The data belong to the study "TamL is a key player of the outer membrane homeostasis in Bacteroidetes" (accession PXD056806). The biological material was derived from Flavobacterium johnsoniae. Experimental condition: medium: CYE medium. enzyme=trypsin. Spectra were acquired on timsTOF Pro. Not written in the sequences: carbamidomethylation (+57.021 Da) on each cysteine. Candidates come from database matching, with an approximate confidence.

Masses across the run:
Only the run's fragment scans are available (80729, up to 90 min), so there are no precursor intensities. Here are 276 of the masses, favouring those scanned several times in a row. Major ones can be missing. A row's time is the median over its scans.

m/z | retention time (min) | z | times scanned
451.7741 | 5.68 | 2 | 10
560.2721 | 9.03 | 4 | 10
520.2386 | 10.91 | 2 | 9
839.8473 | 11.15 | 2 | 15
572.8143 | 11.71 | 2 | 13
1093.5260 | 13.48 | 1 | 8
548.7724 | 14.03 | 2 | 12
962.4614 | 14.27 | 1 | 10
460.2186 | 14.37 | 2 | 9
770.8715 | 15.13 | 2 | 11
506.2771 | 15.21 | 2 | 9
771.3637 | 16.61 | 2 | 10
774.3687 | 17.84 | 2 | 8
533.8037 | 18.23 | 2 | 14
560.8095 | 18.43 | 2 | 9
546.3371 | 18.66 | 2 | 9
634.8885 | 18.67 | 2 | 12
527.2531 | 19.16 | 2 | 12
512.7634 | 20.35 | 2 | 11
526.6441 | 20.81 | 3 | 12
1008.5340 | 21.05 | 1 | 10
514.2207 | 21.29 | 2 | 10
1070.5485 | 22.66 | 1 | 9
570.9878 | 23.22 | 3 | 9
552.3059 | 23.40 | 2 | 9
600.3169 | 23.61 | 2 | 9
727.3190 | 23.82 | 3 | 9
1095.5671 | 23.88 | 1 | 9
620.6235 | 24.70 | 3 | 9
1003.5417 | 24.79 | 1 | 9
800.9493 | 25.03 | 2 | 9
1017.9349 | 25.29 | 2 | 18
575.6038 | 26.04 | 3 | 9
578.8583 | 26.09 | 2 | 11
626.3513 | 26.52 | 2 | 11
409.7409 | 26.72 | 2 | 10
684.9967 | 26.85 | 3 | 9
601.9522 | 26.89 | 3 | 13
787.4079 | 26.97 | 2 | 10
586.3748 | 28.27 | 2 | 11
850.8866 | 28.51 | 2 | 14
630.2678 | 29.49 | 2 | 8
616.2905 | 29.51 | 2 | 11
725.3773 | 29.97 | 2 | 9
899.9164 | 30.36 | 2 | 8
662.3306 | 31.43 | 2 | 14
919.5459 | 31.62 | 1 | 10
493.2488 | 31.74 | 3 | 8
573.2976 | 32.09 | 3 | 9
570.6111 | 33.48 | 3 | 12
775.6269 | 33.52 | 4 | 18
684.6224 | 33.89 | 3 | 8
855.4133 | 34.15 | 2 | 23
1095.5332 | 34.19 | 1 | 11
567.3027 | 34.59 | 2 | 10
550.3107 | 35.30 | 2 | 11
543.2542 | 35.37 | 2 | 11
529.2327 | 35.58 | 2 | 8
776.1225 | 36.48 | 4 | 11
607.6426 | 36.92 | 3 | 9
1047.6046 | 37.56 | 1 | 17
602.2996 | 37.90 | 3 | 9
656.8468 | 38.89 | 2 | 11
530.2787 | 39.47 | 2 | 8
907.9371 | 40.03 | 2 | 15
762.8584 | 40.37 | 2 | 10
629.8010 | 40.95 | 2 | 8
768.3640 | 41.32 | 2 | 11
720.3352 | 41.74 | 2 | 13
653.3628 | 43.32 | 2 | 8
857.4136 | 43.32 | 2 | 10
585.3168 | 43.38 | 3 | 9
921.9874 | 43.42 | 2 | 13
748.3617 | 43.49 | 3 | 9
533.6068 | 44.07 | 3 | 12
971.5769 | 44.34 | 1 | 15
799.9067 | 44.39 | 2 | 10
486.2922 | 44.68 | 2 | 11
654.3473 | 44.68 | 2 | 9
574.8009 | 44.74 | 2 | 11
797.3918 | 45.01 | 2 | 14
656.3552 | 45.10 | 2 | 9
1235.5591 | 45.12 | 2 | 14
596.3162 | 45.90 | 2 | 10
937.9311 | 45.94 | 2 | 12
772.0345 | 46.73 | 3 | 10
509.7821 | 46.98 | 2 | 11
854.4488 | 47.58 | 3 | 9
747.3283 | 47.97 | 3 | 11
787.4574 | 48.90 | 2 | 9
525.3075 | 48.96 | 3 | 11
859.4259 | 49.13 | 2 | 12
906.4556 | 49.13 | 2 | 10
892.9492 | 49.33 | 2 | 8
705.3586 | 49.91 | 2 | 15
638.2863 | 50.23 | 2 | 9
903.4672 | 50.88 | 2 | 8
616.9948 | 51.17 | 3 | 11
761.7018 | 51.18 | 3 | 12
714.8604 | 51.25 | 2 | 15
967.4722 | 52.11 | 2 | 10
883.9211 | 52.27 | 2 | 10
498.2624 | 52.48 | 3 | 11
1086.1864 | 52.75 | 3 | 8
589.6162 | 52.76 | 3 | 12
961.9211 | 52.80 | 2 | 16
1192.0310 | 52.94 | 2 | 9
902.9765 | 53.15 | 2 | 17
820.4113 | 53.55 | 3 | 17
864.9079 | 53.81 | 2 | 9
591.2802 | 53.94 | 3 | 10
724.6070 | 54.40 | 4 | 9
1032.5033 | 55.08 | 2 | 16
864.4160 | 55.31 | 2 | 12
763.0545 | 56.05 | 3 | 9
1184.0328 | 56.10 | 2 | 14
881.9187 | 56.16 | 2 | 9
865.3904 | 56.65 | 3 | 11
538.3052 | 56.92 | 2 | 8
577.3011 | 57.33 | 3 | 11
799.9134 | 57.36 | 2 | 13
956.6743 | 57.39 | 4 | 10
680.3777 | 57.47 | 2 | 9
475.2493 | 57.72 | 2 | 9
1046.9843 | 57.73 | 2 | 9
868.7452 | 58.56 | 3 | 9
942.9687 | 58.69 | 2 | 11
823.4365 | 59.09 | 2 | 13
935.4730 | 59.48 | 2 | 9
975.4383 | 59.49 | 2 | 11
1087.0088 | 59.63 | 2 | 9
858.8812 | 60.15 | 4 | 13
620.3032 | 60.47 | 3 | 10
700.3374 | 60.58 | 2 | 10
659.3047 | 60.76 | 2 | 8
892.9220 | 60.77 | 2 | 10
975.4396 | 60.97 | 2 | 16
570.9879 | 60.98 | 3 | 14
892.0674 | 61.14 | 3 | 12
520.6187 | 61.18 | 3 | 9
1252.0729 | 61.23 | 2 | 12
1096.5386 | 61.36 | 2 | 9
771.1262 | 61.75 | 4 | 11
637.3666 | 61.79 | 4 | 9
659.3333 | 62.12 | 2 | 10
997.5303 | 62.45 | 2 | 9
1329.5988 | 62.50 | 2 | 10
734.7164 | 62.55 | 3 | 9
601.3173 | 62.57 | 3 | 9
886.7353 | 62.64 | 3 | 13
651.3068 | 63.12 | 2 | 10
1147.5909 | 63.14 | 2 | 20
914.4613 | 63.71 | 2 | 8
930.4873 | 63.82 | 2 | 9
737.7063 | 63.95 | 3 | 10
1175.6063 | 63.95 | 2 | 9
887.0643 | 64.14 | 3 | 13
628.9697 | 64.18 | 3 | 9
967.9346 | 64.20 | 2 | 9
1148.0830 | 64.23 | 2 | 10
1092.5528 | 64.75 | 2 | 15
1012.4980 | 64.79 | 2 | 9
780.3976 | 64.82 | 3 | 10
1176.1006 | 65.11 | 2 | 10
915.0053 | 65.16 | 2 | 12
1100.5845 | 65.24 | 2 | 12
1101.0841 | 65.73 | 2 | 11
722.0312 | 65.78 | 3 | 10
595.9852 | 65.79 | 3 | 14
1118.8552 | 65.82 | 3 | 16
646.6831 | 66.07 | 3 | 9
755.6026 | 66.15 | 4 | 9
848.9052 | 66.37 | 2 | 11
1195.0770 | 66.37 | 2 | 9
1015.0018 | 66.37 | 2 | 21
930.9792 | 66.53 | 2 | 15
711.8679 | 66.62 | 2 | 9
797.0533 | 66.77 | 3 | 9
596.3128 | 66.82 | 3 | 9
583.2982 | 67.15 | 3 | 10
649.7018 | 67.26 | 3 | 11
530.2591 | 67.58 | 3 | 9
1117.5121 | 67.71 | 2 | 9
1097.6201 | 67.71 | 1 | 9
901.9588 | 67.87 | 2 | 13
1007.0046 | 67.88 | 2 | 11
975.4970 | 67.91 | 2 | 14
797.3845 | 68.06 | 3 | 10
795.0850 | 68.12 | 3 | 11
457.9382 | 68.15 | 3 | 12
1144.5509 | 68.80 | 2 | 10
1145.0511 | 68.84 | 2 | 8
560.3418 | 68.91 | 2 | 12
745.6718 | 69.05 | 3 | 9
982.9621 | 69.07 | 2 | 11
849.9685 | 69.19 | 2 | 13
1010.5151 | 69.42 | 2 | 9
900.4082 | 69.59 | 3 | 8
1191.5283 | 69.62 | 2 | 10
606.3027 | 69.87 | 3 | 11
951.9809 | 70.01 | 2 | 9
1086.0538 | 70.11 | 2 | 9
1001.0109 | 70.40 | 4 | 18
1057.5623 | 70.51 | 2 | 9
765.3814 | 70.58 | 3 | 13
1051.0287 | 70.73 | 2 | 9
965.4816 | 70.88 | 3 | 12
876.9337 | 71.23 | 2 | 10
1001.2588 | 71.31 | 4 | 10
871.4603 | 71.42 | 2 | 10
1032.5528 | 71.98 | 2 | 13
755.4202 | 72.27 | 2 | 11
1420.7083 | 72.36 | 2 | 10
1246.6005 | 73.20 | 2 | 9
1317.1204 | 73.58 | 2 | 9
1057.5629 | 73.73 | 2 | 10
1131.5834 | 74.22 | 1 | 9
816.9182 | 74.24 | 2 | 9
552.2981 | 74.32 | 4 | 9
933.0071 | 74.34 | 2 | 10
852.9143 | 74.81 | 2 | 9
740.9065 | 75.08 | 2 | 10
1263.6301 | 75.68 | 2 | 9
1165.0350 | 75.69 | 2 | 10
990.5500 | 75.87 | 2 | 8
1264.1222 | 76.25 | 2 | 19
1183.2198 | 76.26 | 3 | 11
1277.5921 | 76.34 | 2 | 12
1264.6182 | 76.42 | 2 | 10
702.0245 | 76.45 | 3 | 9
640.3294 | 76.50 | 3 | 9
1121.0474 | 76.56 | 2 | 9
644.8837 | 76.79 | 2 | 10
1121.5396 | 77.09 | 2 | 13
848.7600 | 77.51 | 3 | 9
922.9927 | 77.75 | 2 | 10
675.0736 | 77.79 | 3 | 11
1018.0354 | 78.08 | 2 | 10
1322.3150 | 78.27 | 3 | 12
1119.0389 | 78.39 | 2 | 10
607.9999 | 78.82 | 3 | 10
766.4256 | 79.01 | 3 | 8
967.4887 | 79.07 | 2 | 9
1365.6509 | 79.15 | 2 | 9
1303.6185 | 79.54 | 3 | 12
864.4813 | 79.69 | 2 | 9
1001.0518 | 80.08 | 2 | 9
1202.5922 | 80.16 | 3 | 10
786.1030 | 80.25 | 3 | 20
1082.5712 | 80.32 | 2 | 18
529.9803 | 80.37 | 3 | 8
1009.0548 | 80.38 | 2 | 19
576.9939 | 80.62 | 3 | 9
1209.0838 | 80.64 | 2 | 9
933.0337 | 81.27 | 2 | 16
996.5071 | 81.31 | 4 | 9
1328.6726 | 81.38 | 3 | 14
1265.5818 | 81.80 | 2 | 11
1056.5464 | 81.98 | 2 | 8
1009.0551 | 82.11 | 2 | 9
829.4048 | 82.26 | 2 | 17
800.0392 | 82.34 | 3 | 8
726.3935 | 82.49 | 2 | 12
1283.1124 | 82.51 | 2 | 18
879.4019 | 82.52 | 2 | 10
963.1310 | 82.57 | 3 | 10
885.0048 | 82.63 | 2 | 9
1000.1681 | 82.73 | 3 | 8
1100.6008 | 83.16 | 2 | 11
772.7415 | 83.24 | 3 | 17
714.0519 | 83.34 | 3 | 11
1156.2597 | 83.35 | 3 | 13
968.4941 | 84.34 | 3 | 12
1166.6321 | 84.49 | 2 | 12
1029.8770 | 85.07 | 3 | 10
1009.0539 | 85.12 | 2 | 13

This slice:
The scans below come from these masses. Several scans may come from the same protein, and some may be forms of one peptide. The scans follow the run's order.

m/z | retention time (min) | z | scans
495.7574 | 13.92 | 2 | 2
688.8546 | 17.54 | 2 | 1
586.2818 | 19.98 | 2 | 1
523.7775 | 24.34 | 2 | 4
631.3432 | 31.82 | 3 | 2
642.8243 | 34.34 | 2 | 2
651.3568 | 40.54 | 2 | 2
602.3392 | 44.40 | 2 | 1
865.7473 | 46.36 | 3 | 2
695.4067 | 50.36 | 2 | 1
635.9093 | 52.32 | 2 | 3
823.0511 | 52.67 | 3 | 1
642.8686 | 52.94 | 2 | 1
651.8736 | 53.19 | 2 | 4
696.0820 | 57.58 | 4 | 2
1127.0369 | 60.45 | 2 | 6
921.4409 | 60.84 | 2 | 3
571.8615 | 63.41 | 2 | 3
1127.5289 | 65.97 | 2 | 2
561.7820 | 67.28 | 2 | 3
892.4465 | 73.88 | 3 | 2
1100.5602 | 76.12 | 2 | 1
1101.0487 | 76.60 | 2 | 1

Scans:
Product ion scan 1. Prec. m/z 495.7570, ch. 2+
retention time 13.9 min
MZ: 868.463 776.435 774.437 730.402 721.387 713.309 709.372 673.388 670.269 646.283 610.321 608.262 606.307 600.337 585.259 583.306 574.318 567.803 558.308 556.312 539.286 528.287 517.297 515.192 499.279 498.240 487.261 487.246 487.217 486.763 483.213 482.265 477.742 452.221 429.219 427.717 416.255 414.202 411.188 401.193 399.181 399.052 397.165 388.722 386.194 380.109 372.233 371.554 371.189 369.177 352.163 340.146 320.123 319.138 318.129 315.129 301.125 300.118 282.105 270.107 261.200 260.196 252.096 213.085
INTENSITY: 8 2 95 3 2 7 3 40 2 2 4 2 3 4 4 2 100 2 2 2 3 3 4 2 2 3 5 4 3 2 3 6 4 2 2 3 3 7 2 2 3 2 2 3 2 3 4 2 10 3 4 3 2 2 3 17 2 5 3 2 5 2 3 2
Hits:
1. SETVGQEIK (very strong, 99%)
Protein: TonB-linked outer membrane protein, SusC/RagA family (SAMN05444388_10231, A0A1M5IDF3)
What each peak is: y2 (260.196); b3-H2O (300.118); internal GQE (315.129); b3 (318.129); prec-NH3²⁺ (487.246); y4 (517.297); y5-H2O (556.312); y5 (574.318); y6 (673.388); b7-H2O (713.309); y7 (774.437)

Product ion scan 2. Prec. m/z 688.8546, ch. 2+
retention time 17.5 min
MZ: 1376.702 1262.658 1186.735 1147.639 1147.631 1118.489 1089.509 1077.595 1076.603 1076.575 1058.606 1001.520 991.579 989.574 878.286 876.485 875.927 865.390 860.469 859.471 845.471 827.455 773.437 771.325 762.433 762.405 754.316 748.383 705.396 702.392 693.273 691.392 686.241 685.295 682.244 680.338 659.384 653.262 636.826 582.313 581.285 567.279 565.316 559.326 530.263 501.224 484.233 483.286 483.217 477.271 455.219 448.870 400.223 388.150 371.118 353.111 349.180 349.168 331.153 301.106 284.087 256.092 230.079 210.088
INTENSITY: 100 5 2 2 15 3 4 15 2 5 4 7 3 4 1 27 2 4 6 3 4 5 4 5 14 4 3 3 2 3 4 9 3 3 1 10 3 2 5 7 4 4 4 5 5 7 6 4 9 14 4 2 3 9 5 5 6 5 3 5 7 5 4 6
Hits:
1. NDASLNATLKSDK (very strong, 99%)
Protein: TonB-linked outer membrane protein, SusC/RagA family (SAMN05444388_10231, A0A1M5IDF3)
What each peak is: b2 (230.079); b3-NH3 (284.087); y3 (349.168); b4-NH3 (371.118); b4 (388.150); internal LNAT (400.223); y4 (477.271); b5-H2O (483.217); b5 (501.224); y11-H2O²⁺ (565.316); prec-NH3²⁺ (680.338); y6 (691.392); y7 (762.433); y8 (876.485); y9 (989.574); y10 (1076.603); y11 (1147.631); y12 (1262.658); prec (1376.702)

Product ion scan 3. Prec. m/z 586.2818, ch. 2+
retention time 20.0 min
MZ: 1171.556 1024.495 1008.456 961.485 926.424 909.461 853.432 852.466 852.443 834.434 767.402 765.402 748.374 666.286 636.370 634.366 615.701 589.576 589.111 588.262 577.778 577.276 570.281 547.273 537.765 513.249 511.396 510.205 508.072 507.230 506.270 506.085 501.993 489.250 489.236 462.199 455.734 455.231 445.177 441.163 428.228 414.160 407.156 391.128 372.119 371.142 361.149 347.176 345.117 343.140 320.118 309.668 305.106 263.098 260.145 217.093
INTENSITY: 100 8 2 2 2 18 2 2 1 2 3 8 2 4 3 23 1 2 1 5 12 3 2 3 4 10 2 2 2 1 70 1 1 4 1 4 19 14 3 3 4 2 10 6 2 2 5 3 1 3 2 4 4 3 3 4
Hits:
1. FDGSMKPYAR (very strong, 99%)
Protein: TonB-linked outer membrane protein, SusC/RagA family (SAMN05444388_10231, A0A1M5IDF3)
What each peak is: internal MK (260.145); b2 (263.098); internal SMK (347.176); internal DGSM (391.128); b4 (407.156); y8²⁺ (455.231); y4-NH3 (489.250); y4 (506.270); prec-H2O²⁺ (577.276); prec-NH3²⁺ (577.778); y5 (634.366); b6 (666.286); y6-NH3 (748.374); y6 (765.402); y7-H2O (834.434); y7 (852.443); y8 (909.461); b8 (926.424); y9 (1024.495); prec (1171.556)

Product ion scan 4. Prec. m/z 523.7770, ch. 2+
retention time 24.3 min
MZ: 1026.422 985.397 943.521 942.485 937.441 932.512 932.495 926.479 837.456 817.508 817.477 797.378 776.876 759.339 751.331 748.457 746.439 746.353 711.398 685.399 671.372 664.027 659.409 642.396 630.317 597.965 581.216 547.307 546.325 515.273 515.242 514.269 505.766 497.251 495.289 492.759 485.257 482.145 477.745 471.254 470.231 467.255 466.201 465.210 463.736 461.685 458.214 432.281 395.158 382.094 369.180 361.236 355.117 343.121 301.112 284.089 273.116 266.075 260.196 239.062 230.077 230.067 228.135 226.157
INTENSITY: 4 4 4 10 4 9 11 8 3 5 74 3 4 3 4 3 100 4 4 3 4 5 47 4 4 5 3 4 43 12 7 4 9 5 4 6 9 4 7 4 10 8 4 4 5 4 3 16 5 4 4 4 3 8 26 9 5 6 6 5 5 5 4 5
Against scan 2, this peptide measures about 330.16 Da lighter. The peaks in common include scan 2's b2. Shifted by that mass: that scan's y7 to 432.281 (y4 here), y8 to 546.325 (y5 here), y9 to 659.409 (y6 here), y10 to 746.439 (y7 here), y11 to 817.477 (y8 here).
Hits:
1. NDASLNATLK (very strong, 99%)
Protein: TonB-linked outer membrane protein, SusC/RagA family (SAMN05444388_10231, A0A1M5IDF3)
What each peak is: internal LN (228.135); b2 (230.077); y2 (260.196); a3 (273.116); b3-NH3 (284.089); b3 (301.112); y4 (432.281); y5 (546.325); y6 (659.409); y7 (746.439); y8 (817.477); y9 (932.512)

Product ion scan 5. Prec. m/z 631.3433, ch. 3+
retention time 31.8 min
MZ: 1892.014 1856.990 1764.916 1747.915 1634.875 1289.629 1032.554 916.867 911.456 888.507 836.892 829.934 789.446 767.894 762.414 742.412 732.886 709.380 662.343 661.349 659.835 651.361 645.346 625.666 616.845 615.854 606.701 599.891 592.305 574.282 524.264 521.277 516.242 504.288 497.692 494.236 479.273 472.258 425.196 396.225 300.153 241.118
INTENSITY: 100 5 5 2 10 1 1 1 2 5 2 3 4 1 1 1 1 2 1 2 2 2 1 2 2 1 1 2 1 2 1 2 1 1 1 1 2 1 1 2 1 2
Hits:
1. KELGYAVQDVKGEQLSK (very strong, 99%)
Protein: TonB-linked outer membrane protein, SusC/RagA family (SAMN05444388_10231, A0A1M5IDF3)
What each peak is: b2-NH3 (241.118); b9-NH3²⁺ (494.236); b5-NH3 (574.282); prec-NH3³⁺ (625.666); y12²⁺ (651.361); y6 (661.349); b6 (662.343); b13²⁺ (709.380); y13²⁺ (732.886); y7 (789.446); b15²⁺ (829.934); y8 (888.507); y15 (1634.875); prec (1892.014)

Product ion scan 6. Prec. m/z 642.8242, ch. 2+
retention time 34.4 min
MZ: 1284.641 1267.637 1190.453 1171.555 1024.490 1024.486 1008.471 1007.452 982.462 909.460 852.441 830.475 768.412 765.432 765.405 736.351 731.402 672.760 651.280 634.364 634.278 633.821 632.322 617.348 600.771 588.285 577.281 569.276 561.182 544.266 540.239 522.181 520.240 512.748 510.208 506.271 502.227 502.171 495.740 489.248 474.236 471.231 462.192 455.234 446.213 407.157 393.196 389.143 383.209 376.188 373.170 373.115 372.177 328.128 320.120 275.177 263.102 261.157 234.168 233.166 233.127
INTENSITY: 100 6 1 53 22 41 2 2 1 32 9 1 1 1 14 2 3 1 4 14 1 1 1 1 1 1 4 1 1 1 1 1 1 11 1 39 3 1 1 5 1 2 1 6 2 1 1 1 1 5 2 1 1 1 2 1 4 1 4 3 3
Relative to scan 3, the neutral mass is about 113.08 Da heavier. The peaks in common include scan 3's y4, y5, y6, y7, y8, y8²⁺ and y9. Moved by the same mass: scan 3's b2 to 376.188 (b3 here), b4 to 520.240 (b5 here).
Hits:
1. IFDGSMKPYAR (very strong, 99%)
Protein: TonB-linked outer membrane protein, SusC/RagA family (SAMN05444388_10231, A0A1M5IDF3)
What each peak is: a2 (233.166); b2 (261.157); internal FD (263.102); b3 (376.188); y6²⁺ (383.209); internal FDGS (407.157); y8²⁺ (455.234); y4-NH3 (489.248); b5-H2O (502.227); y4 (506.271); y9²⁺ (512.748); b5 (520.240); y10-H2O²⁺ (577.281); prec-H2O²⁺ (633.821); y5 (634.364); b6 (651.280); y6 (765.405); y7 (852.441); y8 (909.460); y9-NH3 (1007.452); y9 (1024.486); y10 (1171.555); prec (1284.641)

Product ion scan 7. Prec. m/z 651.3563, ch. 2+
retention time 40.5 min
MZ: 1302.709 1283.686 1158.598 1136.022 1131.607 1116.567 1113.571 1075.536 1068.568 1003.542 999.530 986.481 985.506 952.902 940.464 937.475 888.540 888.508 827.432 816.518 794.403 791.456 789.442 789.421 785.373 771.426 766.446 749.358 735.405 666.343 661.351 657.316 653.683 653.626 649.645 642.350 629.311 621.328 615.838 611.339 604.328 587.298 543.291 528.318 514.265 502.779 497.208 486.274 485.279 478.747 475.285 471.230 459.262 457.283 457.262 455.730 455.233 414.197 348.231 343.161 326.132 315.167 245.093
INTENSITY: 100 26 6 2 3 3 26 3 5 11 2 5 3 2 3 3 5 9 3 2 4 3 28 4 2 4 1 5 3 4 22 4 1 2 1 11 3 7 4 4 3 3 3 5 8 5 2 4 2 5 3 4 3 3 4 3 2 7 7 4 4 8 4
Against scan 5, the neutral mass is about 590.31 Da lighter. Shared peaks include that scan's y6, y7 and y8.
Hits:
1. AVQDVKGEQLSK (very strong, 99%)
Protein: TonB-linked outer membrane protein, SusC/RagA family (SAMN05444388_10231, A0A1M5IDF3)
What each peak is: internal KGE (315.167); internal VQD (343.161); b4 (414.197); y4-H2O (457.283); y4 (475.285); y5-NH3 (587.298); y5 (604.328); y11²⁺ (615.838); prec-H2O²⁺ (642.350); y6 (661.351); y7-H2O (771.426); y7 (789.442); b8 (827.432); y8 (888.508); b9-H2O (937.475); y9 (1003.542); b10 (1068.568); y10-H2O (1113.571); y10 (1131.607)

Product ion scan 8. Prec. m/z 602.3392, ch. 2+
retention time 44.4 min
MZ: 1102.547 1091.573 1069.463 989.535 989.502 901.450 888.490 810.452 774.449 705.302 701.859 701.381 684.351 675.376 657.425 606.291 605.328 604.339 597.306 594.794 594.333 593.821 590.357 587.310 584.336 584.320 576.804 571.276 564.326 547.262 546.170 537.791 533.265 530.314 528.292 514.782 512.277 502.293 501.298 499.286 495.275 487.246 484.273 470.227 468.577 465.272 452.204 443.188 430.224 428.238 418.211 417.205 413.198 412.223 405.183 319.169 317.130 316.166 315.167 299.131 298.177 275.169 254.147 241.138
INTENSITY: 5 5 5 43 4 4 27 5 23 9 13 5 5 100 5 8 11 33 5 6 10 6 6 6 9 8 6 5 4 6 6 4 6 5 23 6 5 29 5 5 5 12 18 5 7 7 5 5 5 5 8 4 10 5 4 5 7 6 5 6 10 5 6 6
Hits:
1. ITTNVATALSGR (very strong, 99%)
Protein: TonB-linked outer membrane protein, SusC/RagA family (SAMN05444388_10231, A0A1M5IDF3)
What each peak is: b3-H2O (298.177); internal TNV (315.167); y3 (319.169); b4-H2O (412.223); b4-NH3 (413.198); b4 (430.224); y10²⁺ (495.275); b5-NH3 (512.277); y6-NH3 (587.310); prec-NH3²⁺ (593.821); y6 (604.339); y7 (675.376); b7-NH3 (684.351); b7 (701.381); y8 (774.449); y9 (888.490); y10 (989.535)

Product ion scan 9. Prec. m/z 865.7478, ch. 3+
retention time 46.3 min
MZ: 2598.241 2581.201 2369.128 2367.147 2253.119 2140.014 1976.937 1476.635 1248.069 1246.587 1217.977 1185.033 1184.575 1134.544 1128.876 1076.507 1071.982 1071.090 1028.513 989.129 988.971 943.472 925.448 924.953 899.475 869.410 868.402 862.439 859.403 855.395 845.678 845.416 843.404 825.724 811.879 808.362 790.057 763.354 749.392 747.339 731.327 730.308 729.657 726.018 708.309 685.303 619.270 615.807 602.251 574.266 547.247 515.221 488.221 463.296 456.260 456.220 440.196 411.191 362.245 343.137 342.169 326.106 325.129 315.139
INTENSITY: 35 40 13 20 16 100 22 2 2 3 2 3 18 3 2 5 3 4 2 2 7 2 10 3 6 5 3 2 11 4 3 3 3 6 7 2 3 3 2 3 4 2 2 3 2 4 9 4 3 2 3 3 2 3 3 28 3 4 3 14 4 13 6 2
Hits:
1. NNNIYQLNPYMTTEANHNTSKK (very strong, 99%)
Protein: TonB-linked outer membrane protein, SusC/RagA family (SAMN05444388_10231, A0A1M5IDF3)
What each peak is: a3 (315.139); b3-H2O (325.129); b3-NH3 (326.106); b3 (343.137); y3 (362.245); b4 (456.220); y4 (463.296); b5-NH3 (602.251); y11²⁺ (615.807); b6-NH3 (730.308); b6 (747.339); b7-NH3 (843.404); y15-H2O²⁺ (859.403); y15²⁺ (868.402); y8 (899.475); y16²⁺ (924.953); y17²⁺ (988.971); y9 (1028.513); y17 (1976.937); y18 (2140.014); y19 (2253.119); y20 (2367.147)

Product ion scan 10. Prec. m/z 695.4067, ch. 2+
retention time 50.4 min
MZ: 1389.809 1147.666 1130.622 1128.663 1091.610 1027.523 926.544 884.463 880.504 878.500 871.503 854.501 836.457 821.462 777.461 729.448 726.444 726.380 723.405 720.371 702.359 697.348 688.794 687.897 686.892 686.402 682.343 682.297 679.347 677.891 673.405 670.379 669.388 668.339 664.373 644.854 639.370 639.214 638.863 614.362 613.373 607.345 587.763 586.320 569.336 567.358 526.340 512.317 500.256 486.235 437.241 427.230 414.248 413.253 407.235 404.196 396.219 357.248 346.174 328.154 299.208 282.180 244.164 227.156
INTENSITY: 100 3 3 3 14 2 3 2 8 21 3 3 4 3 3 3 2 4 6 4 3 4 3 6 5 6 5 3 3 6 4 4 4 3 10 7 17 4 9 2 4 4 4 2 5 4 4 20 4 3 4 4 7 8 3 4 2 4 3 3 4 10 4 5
Hits:
1. LREISLGYTIPK (strong, 90%)
Protein: a variant or close relative of TonB-linked outer membrane protein, SusC/RagA family (SAMN05444388_10231, A0A1M5IDF3)
What each peak is: y2 (244.164); y3 (357.248); b4 (512.317); y11²⁺ (638.863); prec-H2O²⁺ (686.402); prec-NH3²⁺ (686.892); y8 (878.500); prec (1389.809)

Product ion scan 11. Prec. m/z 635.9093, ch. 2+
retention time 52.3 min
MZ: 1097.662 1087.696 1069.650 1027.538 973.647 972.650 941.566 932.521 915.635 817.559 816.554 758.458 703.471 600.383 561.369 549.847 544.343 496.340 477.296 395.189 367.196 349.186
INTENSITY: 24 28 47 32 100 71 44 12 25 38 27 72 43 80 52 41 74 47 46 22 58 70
Hits:
1. ALNGVILITTKK (very strong, 99%)
Protein: TonB-linked outer membrane protein, SusC/RagA family (SAMN05444388_10231, A0A1M5IDF3)
What each peak is: y4 (477.296); y11²⁺ (600.383); y6 (703.471); y7 (816.554); y8 (915.635); y9 (972.650); y10-NH3 (1069.650)

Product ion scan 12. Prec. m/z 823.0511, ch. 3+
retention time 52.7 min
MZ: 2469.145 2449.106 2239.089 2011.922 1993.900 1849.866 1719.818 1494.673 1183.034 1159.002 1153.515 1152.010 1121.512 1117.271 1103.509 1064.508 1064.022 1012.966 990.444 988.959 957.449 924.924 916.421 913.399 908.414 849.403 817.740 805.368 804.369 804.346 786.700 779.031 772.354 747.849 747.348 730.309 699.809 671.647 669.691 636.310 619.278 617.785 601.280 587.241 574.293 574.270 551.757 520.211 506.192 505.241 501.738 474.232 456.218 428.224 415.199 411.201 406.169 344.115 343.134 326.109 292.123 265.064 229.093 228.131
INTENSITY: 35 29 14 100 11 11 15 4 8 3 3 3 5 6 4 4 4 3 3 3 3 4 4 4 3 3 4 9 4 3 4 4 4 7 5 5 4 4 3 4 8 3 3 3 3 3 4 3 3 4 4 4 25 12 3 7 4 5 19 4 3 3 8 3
Compared with scan 9, this peptide measures about 128.09 Da lighter. Shared peaks include that scan's b3, b4 and b6. Moved by the same mass, divided by the ion's charge: scan 9's y11²⁺ to 551.757 (y10²⁺ here), y15²⁺ to 804.369 (y14²⁺ here), y17²⁺ to 924.924 (y16²⁺ here), y18 to 2011.922 (y17 here), y20 to 2239.089 (y19 here).
Hits:
1. NNNIYQLNPYMTTEANHNTSK (strong, 90%)
Protein: TonB-linked outer membrane protein, SusC/RagA family (SAMN05444388_10231, A0A1M5IDF3)
What each peak is: b2 (229.093); b3-NH3 (326.109); b3 (343.134); a4 (428.224); b4 (456.218); internal NNIY (505.241); y10²⁺ (551.757); b5-H2O (601.280); b5 (619.278); b6-NH3 (730.309); b6 (747.348); y14²⁺ (804.369); y16-NH3²⁺ (916.421); y16²⁺ (924.924); b8-NH3 (957.449); b20-H2O²⁺ (1152.010); y17-H2O (1993.900); y17 (2011.922); y19 (2239.089)

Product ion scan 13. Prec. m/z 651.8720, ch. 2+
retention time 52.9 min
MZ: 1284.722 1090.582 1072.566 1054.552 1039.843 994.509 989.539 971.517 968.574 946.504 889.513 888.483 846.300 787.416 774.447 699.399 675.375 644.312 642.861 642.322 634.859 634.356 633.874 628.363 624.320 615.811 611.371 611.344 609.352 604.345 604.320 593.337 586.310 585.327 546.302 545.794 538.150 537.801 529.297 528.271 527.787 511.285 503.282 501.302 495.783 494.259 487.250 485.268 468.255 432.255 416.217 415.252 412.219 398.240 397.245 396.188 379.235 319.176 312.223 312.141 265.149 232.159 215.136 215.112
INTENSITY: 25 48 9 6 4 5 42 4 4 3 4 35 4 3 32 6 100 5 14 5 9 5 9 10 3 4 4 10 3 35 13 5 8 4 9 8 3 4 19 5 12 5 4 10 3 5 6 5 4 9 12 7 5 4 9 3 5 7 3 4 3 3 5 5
Compared with scan 8, this peptide measures about 99.07 Da heavier. Recurring here: scan 8's y3, y6, y7, y8, y9 and y10. Moved by the same mass: that scan's b4 to 529.297 (b5 here).
Hits:
1. VITTNVATALSGR (very strong, 99%)
Protein: TonB-linked outer membrane protein, SusC/RagA family (SAMN05444388_10231, A0A1M5IDF3)
What each peak is: y2-NH3 (215.112); y3 (319.176); b4-H2O (397.245); b4 (415.252); y4 (432.255); a5 (501.302); b5-H2O (511.285); b5 (529.297); y11²⁺ (545.794); y12-H2O²⁺ (593.337); y6 (604.345); b6-NH3 (611.344); b6 (628.363); prec-H2O²⁺ (642.861); y7 (675.375); b7 (699.399); y8 (774.447); y9 (888.483); y10-H2O (971.517); y10 (989.539); y11-H2O (1072.566); y11 (1090.582)

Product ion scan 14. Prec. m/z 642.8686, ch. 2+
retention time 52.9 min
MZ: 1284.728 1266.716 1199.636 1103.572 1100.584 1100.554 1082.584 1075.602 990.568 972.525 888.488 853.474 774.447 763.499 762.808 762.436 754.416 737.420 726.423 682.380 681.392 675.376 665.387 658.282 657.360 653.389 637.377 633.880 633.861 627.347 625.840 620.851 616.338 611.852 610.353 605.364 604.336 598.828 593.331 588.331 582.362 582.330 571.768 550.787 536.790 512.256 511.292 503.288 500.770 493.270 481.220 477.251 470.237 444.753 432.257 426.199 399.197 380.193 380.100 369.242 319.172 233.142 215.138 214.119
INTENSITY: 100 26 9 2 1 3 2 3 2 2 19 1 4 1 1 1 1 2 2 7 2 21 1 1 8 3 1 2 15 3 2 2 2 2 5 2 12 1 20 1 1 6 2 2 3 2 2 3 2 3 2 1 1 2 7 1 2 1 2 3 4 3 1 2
Relative to scan 13, this peptide measures about 18.01 Da lighter. The peaks in common include that scan's y3, y4, y6, y7, y8 and y9. Shifted by that mass, divided by the ion's charge: that scan's b5 to 511.292, b6 to 610.353, b7 to 681.392, y11²⁺ to 536.790.
Hits:
1. VIT(-h2o)TNVATALSGR (weak, 60%)
2. VITT(-h2o)NVATALSGR (very weak, 30%)
Too few site-determining ions to place the modification firmly.
Protein: TonB-linked outer membrane protein, SusC/RagA family (SAMN05444388_10231, A0A1M5IDF3)
What each peak is (top candidate): y3 (319.172); y4 (432.257); y9²⁺ (444.753); b5-H2O (493.270); y5 (503.288); b5 (511.292); y11²⁺ (536.790); a6 (582.362); y12²⁺ (593.331); y6 (604.336); b6 (610.353); prec-H2O²⁺ (633.861); y7-H2O (657.360); y7 (675.376); b7 (681.392); y8 (774.447); b9 (853.474); y9 (888.488); y10-NH3 (972.525); prec (1284.728)

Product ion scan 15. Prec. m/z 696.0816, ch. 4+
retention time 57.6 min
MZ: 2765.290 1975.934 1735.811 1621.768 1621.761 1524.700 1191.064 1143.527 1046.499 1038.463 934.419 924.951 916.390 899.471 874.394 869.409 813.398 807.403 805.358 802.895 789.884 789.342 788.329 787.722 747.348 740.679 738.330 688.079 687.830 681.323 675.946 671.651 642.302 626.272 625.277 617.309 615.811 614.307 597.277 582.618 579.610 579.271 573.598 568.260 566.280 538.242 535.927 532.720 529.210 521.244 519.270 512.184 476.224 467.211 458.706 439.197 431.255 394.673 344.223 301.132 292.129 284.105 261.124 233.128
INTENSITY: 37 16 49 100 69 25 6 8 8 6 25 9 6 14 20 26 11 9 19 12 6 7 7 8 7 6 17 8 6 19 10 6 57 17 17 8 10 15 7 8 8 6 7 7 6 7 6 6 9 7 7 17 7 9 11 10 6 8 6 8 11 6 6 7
Against scan 9, this peptide measures about 186.08 Da heavier. Recurring here: that scan's y8, y11²⁺ and y16²⁺. Shifted by that mass: scan 9's b3 to 529.210 (b4 here), b4 to 642.302 (b5 here).
Hits:
1. WNNNIYQLNPYMTTEANHNTSKK (very strong, 99%)
Protein: TonB-linked outer membrane protein, SusC/RagA family (SAMN05444388_10231, A0A1M5IDF3)
What each peak is: internal PY-CO (233.128); internal PY (261.124); b2-NH3 (284.105); internal YQ (292.129); b2 (301.132); y3-H2O (344.223); b4-NH3 (512.184); b4 (529.210); y15³⁺ (579.271); y15³⁺ isotope (579.610); a5 (614.307); y11²⁺ (615.811); b5-NH3 (625.277); b5 (642.302); y12²⁺ (681.323); b6-NH3 (788.329); b6 (805.358); y8 (899.471); b7-NH3 (916.390); y16²⁺ (924.951); b8 (1046.499); b9-NH3 (1143.527); y13 (1524.700); y14 (1621.761); y15 (1735.811)

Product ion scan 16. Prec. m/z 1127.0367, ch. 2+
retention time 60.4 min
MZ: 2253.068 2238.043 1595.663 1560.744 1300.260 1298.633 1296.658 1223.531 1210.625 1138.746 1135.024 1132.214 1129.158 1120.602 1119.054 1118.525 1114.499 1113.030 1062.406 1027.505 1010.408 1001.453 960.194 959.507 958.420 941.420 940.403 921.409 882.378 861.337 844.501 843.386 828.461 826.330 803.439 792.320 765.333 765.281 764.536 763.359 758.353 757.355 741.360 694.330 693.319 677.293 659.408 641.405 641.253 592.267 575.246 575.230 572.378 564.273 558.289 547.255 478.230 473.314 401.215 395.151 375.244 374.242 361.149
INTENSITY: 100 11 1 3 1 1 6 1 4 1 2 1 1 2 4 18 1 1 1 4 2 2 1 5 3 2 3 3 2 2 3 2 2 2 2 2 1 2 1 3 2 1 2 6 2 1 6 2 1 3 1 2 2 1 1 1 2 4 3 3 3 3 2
Hits:
1. NSLNYTTYSSYDGQSVVNIK (strong, 90%)
Protein: TonB-linked outer membrane protein, SusC/RagA family (SAMN05444388_10231, A0A1M5IDF3)
What each peak is: y3 (374.242); y4 (473.314); internal SLNY (478.230); y5 (572.378); b5-NH3 (575.246); b5 (592.267); y6-H2O (641.405); y6 (659.408); b6 (693.319); y8 (844.501); b8-NH3 (940.403); y9 (959.507); prec-NH3²⁺ (1118.525); y12 (1296.658); y14 (1560.744); prec (2253.068)

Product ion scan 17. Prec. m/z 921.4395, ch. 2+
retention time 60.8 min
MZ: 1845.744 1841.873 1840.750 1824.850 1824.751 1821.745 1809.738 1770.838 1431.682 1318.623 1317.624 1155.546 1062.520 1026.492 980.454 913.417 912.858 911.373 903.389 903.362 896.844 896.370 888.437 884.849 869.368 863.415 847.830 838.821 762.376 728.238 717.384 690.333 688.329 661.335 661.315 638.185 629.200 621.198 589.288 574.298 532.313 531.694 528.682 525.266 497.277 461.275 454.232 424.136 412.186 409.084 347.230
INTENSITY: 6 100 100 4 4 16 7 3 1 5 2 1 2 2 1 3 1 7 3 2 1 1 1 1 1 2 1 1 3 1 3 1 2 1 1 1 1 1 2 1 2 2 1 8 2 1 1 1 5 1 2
Hits:
1. APNEIYQYTTSSWGPK (strong, 90%)
Protein: TonB-linked outer membrane protein, SusC/RagA family (SAMN05444388_10231, A0A1M5IDF3)
What each peak is: b4 (412.186); b5 (525.266); y5 (574.298); y6 (661.335); b6 (688.329); y7 (762.376); y8 (863.415); y9 (1026.492); y11 (1317.624); y15 (1770.838); prec (1841.873)

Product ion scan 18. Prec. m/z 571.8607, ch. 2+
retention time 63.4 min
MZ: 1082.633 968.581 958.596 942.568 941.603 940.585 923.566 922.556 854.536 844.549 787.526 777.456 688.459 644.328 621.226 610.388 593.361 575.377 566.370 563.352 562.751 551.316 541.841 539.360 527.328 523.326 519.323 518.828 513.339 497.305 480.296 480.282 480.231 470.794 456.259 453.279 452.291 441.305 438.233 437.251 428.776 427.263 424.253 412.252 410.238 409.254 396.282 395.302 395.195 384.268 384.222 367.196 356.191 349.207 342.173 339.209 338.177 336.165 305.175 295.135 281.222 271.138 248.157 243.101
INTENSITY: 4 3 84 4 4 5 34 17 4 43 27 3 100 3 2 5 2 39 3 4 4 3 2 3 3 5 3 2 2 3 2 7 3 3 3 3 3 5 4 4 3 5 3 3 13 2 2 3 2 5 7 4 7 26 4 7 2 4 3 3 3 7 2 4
Relative to scan 11, the neutral mass is about 128.10 Da lighter. Shifted by that mass: scan 11's y4 to 349.207 (y3 here), y6 to 575.377 (y5 here), y7 to 688.459 (y6 here), y8 to 787.526 (y7 here), y9 to 844.549 (y8 here).
Hits:
1. ALNGVILITTK (very strong, 99%)
Protein: TonB-linked outer membrane protein, SusC/RagA family (SAMN05444388_10231, A0A1M5IDF3)
What each peak is: y2 (248.157); internal NGV (271.138); b4-H2O (338.177); y3 (349.207); b4 (356.191); internal LNGV (384.222); b5-H2O (437.251); b5-NH3 (438.233); internal ILIT (441.305); y9-H2O²⁺ (470.794); y10-H2O²⁺ (527.328); b6-NH3 (551.316); prec-NH3²⁺ (563.352); y5 (575.377); y6 (688.459); y7 (787.526); y8 (844.549); y9-H2O (940.585); y9 (958.596)

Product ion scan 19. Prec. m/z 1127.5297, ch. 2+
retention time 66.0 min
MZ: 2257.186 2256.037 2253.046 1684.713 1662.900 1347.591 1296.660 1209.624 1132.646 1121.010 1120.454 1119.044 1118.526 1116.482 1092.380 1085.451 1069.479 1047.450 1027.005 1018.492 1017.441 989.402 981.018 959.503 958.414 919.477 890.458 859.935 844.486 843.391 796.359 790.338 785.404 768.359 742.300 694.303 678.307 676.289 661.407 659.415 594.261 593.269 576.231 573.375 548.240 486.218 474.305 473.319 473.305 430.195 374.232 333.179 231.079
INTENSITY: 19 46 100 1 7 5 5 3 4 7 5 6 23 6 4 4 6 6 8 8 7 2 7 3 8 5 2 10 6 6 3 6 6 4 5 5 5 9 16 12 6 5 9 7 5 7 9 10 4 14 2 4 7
Against scan 16, this peptide measures about 0.99 Da heavier. Shared peaks include scan 16's y3, y4, y6, y8, y9 and y12. Moved by the same mass: scan 16's b6 to 694.303.
Hits:
1. NSLN(deam)YTTYSSYDGQSVVNIK (weak, 60%)
2. N(deam)SLNYTTYSSYDGQSVVNIK (very weak, 35%)
Too few site-determining ions to place the modification firmly.
Protein: TonB-linked outer membrane protein, SusC/RagA family (SAMN05444388_10231, A0A1M5IDF3)
What each peak is (top candidate): y3 (374.232); b4 (430.195); y4 (473.305); b5-NH3 (576.231); y6 (659.415); b6-H2O (676.289); b6 (694.303); y8 (844.486); b8 (958.414); y9 (959.503); y18-NH3²⁺ (1018.492); y18²⁺ (1027.005); prec-H2O²⁺ (1118.526); y11 (1209.624); y12 (1296.660)

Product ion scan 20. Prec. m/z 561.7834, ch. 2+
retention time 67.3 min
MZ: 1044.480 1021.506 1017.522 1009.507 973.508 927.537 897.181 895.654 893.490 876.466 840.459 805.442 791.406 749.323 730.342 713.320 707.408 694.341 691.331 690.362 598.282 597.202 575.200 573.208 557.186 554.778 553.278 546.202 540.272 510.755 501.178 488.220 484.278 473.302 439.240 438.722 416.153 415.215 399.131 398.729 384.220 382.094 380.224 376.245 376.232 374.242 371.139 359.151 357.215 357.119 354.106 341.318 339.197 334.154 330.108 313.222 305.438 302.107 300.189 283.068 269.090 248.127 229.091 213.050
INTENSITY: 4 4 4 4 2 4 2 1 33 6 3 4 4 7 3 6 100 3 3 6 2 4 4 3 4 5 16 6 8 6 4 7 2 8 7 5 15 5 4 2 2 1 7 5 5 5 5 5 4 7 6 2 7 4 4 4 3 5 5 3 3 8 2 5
Hits:
1. NDWFSVINK (very strong, 99%)
Protein: TonB-linked outer membrane protein, SusC/RagA family (SAMN05444388_10231, A0A1M5IDF3)
What each peak is: b2-NH3 (213.050); internal SVI (300.189); internal WF (334.154); y3-NH3 (357.215); y3 (374.242); b3-NH3 (399.131); b3 (416.153); y4 (473.302); b4-NH3 (546.202); prec-NH3²⁺ (553.278); y6 (707.408); b6 (749.323); y7-NH3 (876.466); y7 (893.490)

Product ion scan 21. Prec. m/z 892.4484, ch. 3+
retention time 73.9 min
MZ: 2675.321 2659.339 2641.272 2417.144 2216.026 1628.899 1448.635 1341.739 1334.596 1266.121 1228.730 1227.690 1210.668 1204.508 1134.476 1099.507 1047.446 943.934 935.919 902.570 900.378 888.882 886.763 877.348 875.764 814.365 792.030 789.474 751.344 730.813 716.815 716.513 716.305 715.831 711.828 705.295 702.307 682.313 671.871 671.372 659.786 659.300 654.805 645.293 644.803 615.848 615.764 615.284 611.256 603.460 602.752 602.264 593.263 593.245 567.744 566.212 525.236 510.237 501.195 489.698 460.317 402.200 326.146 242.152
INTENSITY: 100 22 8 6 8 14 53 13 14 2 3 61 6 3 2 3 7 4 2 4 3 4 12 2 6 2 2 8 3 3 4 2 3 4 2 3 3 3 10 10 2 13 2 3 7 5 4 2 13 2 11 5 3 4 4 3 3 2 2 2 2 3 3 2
Hits:
1. FDGRDNGDGISSINPNNIESLTVLK (strong, 90%)
Protein: TonB-linked outer membrane protein, SusC/RagA family (SAMN05444388_10231, A0A1M5IDF3)
What each peak is: internal NPN (326.146); internal SSIN (402.200); y4 (460.317); b11²⁺ (567.744); b12-H2O²⁺ (602.264); b12-NH3²⁺ (602.752); b12²⁺ (611.256); b13-NH3²⁺ (659.300); y12²⁺ (671.372); y12²⁺ isotope (671.871); b6 (705.295); b14-H2O²⁺ (715.831); b14-NH3²⁺ (716.305); y7 (789.474); b8 (877.348); prec-NH3³⁺ (886.763); y8 (902.570); b18²⁺ (943.934); b10 (1047.446); b21-H2O²⁺ (1099.507); b11 (1134.476); b12-NH3 (1204.508); y11-NH3 (1210.668); y11 (1227.690); b13 (1334.596); y12 (1341.739); b14 (1448.635); y15 (1628.899); b21 (2216.026); prec (2675.321)

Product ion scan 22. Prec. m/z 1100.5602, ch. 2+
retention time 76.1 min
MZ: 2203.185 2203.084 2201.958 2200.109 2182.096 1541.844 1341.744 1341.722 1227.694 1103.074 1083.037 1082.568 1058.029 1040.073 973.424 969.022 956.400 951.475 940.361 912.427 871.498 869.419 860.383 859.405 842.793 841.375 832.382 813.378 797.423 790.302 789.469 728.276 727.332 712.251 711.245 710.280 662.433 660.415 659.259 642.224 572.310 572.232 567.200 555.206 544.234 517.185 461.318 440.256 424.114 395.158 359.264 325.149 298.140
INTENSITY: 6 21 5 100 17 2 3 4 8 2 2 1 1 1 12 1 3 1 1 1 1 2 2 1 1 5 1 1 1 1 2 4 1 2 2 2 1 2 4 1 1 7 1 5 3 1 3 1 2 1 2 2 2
Compared with scan 21, the neutral mass is about 475.22 Da lighter. Shared peaks include that scan's y7, y11 and y12. Shifted by that mass: scan 21's b10 to 572.232 (b6 here), b11 to 659.259 (b7 here), b14 to 973.424 (b10 here).
Hits:
1. DNGDGISSINPNNIESLTVLK (strong, 90%)
Protein: TonB-linked outer membrane protein, SusC/RagA family (SAMN05444388_10231, A0A1M5IDF3)
What each peak is: y3 (359.264); a6 (544.234); b6-NH3 (555.206); b6 (572.232); b7 (659.259); b8-H2O (728.276); y7 (789.469); b9-H2O (841.375); y16²⁺ (871.498); b10-NH3 (956.400); b10 (973.424); y11 (1227.694); y12 (1341.744); y14 (1541.844); prec (2200.109)

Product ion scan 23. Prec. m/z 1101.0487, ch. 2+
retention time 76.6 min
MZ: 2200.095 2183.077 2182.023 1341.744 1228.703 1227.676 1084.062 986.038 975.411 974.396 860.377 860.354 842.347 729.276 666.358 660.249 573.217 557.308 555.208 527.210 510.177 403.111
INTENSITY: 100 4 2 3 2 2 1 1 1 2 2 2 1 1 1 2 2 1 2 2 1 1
Against scan 22, the neutral mass is about 0.98 Da heavier. The peaks in common include scan 22's y11 and y12. Shifted by that mass: scan 22's b6 to 573.217, b7 to 660.249, b10 to 974.396.
Hits:
1. DN(deam)GDGISSINPNNIESLTVLK (strong, 85%)
Protein: TonB-linked outer membrane protein, SusC/RagA family (SAMN05444388_10231, A0A1M5IDF3)
What each peak is: b4 (403.111); b6-H2O (555.208); y10-NH3²⁺ (557.308); b6 (573.217); b7 (660.249); b8-H2O (729.276); b9-H2O (842.347); b9 (860.354); b10 (974.396); y19²⁺ (986.038); y11 (1227.676); y12 (1341.744)

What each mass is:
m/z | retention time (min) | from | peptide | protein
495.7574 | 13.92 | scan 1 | SETVGQEIK | TonB-linked outer membrane protein, SusC/RagA family (A0A1M5IDF3)
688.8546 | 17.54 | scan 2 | NDASLNATLKSDK | TonB-linked outer membrane protein, SusC/RagA family (A0A1M5IDF3)
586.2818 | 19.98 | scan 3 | FDGSMKPYAR | TonB-linked outer membrane protein, SusC/RagA family (A0A1M5IDF3)
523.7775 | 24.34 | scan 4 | NDASLNATLK | TonB-linked outer membrane protein, SusC/RagA family (A0A1M5IDF3)
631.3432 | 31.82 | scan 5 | KELGYAVQDVKGEQLSK | TonB-linked outer membrane protein, SusC/RagA family (A0A1M5IDF3)
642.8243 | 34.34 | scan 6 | IFDGSMKPYAR | TonB-linked outer membrane protein, SusC/RagA family (A0A1M5IDF3)
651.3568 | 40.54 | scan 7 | AVQDVKGEQLSK | TonB-linked outer membrane protein, SusC/RagA family (A0A1M5IDF3)
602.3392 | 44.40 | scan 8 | ITTNVATALSGR | TonB-linked outer membrane protein, SusC/RagA family (A0A1M5IDF3)
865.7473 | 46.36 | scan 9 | NNNIYQLNPYMTTEANHNTSKK | TonB-linked outer membrane protein, SusC/RagA family (A0A1M5IDF3)
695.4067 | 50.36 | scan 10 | LREISLGYTIPK | a variant or close relative of TonB-linked outer membrane protein, SusC/RagA family (A0A1M5IDF3)
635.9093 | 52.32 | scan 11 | ALNGVILITTKK | TonB-linked outer membrane protein, SusC/RagA family (A0A1M5IDF3)
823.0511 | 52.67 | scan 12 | NNNIYQLNPYMTTEANHNTSK | TonB-linked outer membrane protein, SusC/RagA family (A0A1M5IDF3)
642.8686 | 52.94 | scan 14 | VIT(-h2o)TNVATALSGR (site uncertain) | TonB-linked outer membrane protein, SusC/RagA family (A0A1M5IDF3)
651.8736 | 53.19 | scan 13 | VITTNVATALSGR | TonB-linked outer membrane protein, SusC/RagA family (A0A1M5IDF3)
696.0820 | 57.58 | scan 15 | WNNNIYQLNPYMTTEANHNTSKK | TonB-linked outer membrane protein, SusC/RagA family (A0A1M5IDF3)
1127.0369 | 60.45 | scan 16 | NSLNYTTYSSYDGQSVVNIK | TonB-linked outer membrane protein, SusC/RagA family (A0A1M5IDF3)
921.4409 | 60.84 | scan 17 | APNEIYQYTTSSWGPK | TonB-linked outer membrane protein, SusC/RagA family (A0A1M5IDF3)
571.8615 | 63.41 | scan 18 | ALNGVILITTK | TonB-linked outer membrane protein, SusC/RagA family (A0A1M5IDF3)
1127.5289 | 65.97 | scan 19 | NSLN(deam)YTTYSSYDGQSVVNIK (site uncertain) | TonB-linked outer membrane protein, SusC/RagA family (A0A1M5IDF3)
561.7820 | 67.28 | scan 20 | NDWFSVINK | TonB-linked outer membrane protein, SusC/RagA family (A0A1M5IDF3)
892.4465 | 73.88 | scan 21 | FDGRDNGDGISSINPNNIESLTVLK | TonB-linked outer membrane protein, SusC/RagA family (A0A1M5IDF3)
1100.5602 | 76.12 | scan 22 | DNGDGISSINPNNIESLTVLK | TonB-linked outer membrane protein, SusC/RagA family (A0A1M5IDF3)
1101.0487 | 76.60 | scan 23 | DN(deam)GDGISSINPNNIESLTVLK | TonB-linked outer membrane protein, SusC/RagA family (A0A1M5IDF3)

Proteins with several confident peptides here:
- Scans 1, 2, 3, 4, 5, 6, 7, 8, 9, 10, 11, 12, 13, 14, 15, 16, 17, 18, 19, 20, 21, 22 and 23: 20 peptides of TonB-linked outer membrane protein, SusC/RagA family (SAMN05444388_10231, A0A1M5IDF3) or of its close relatives.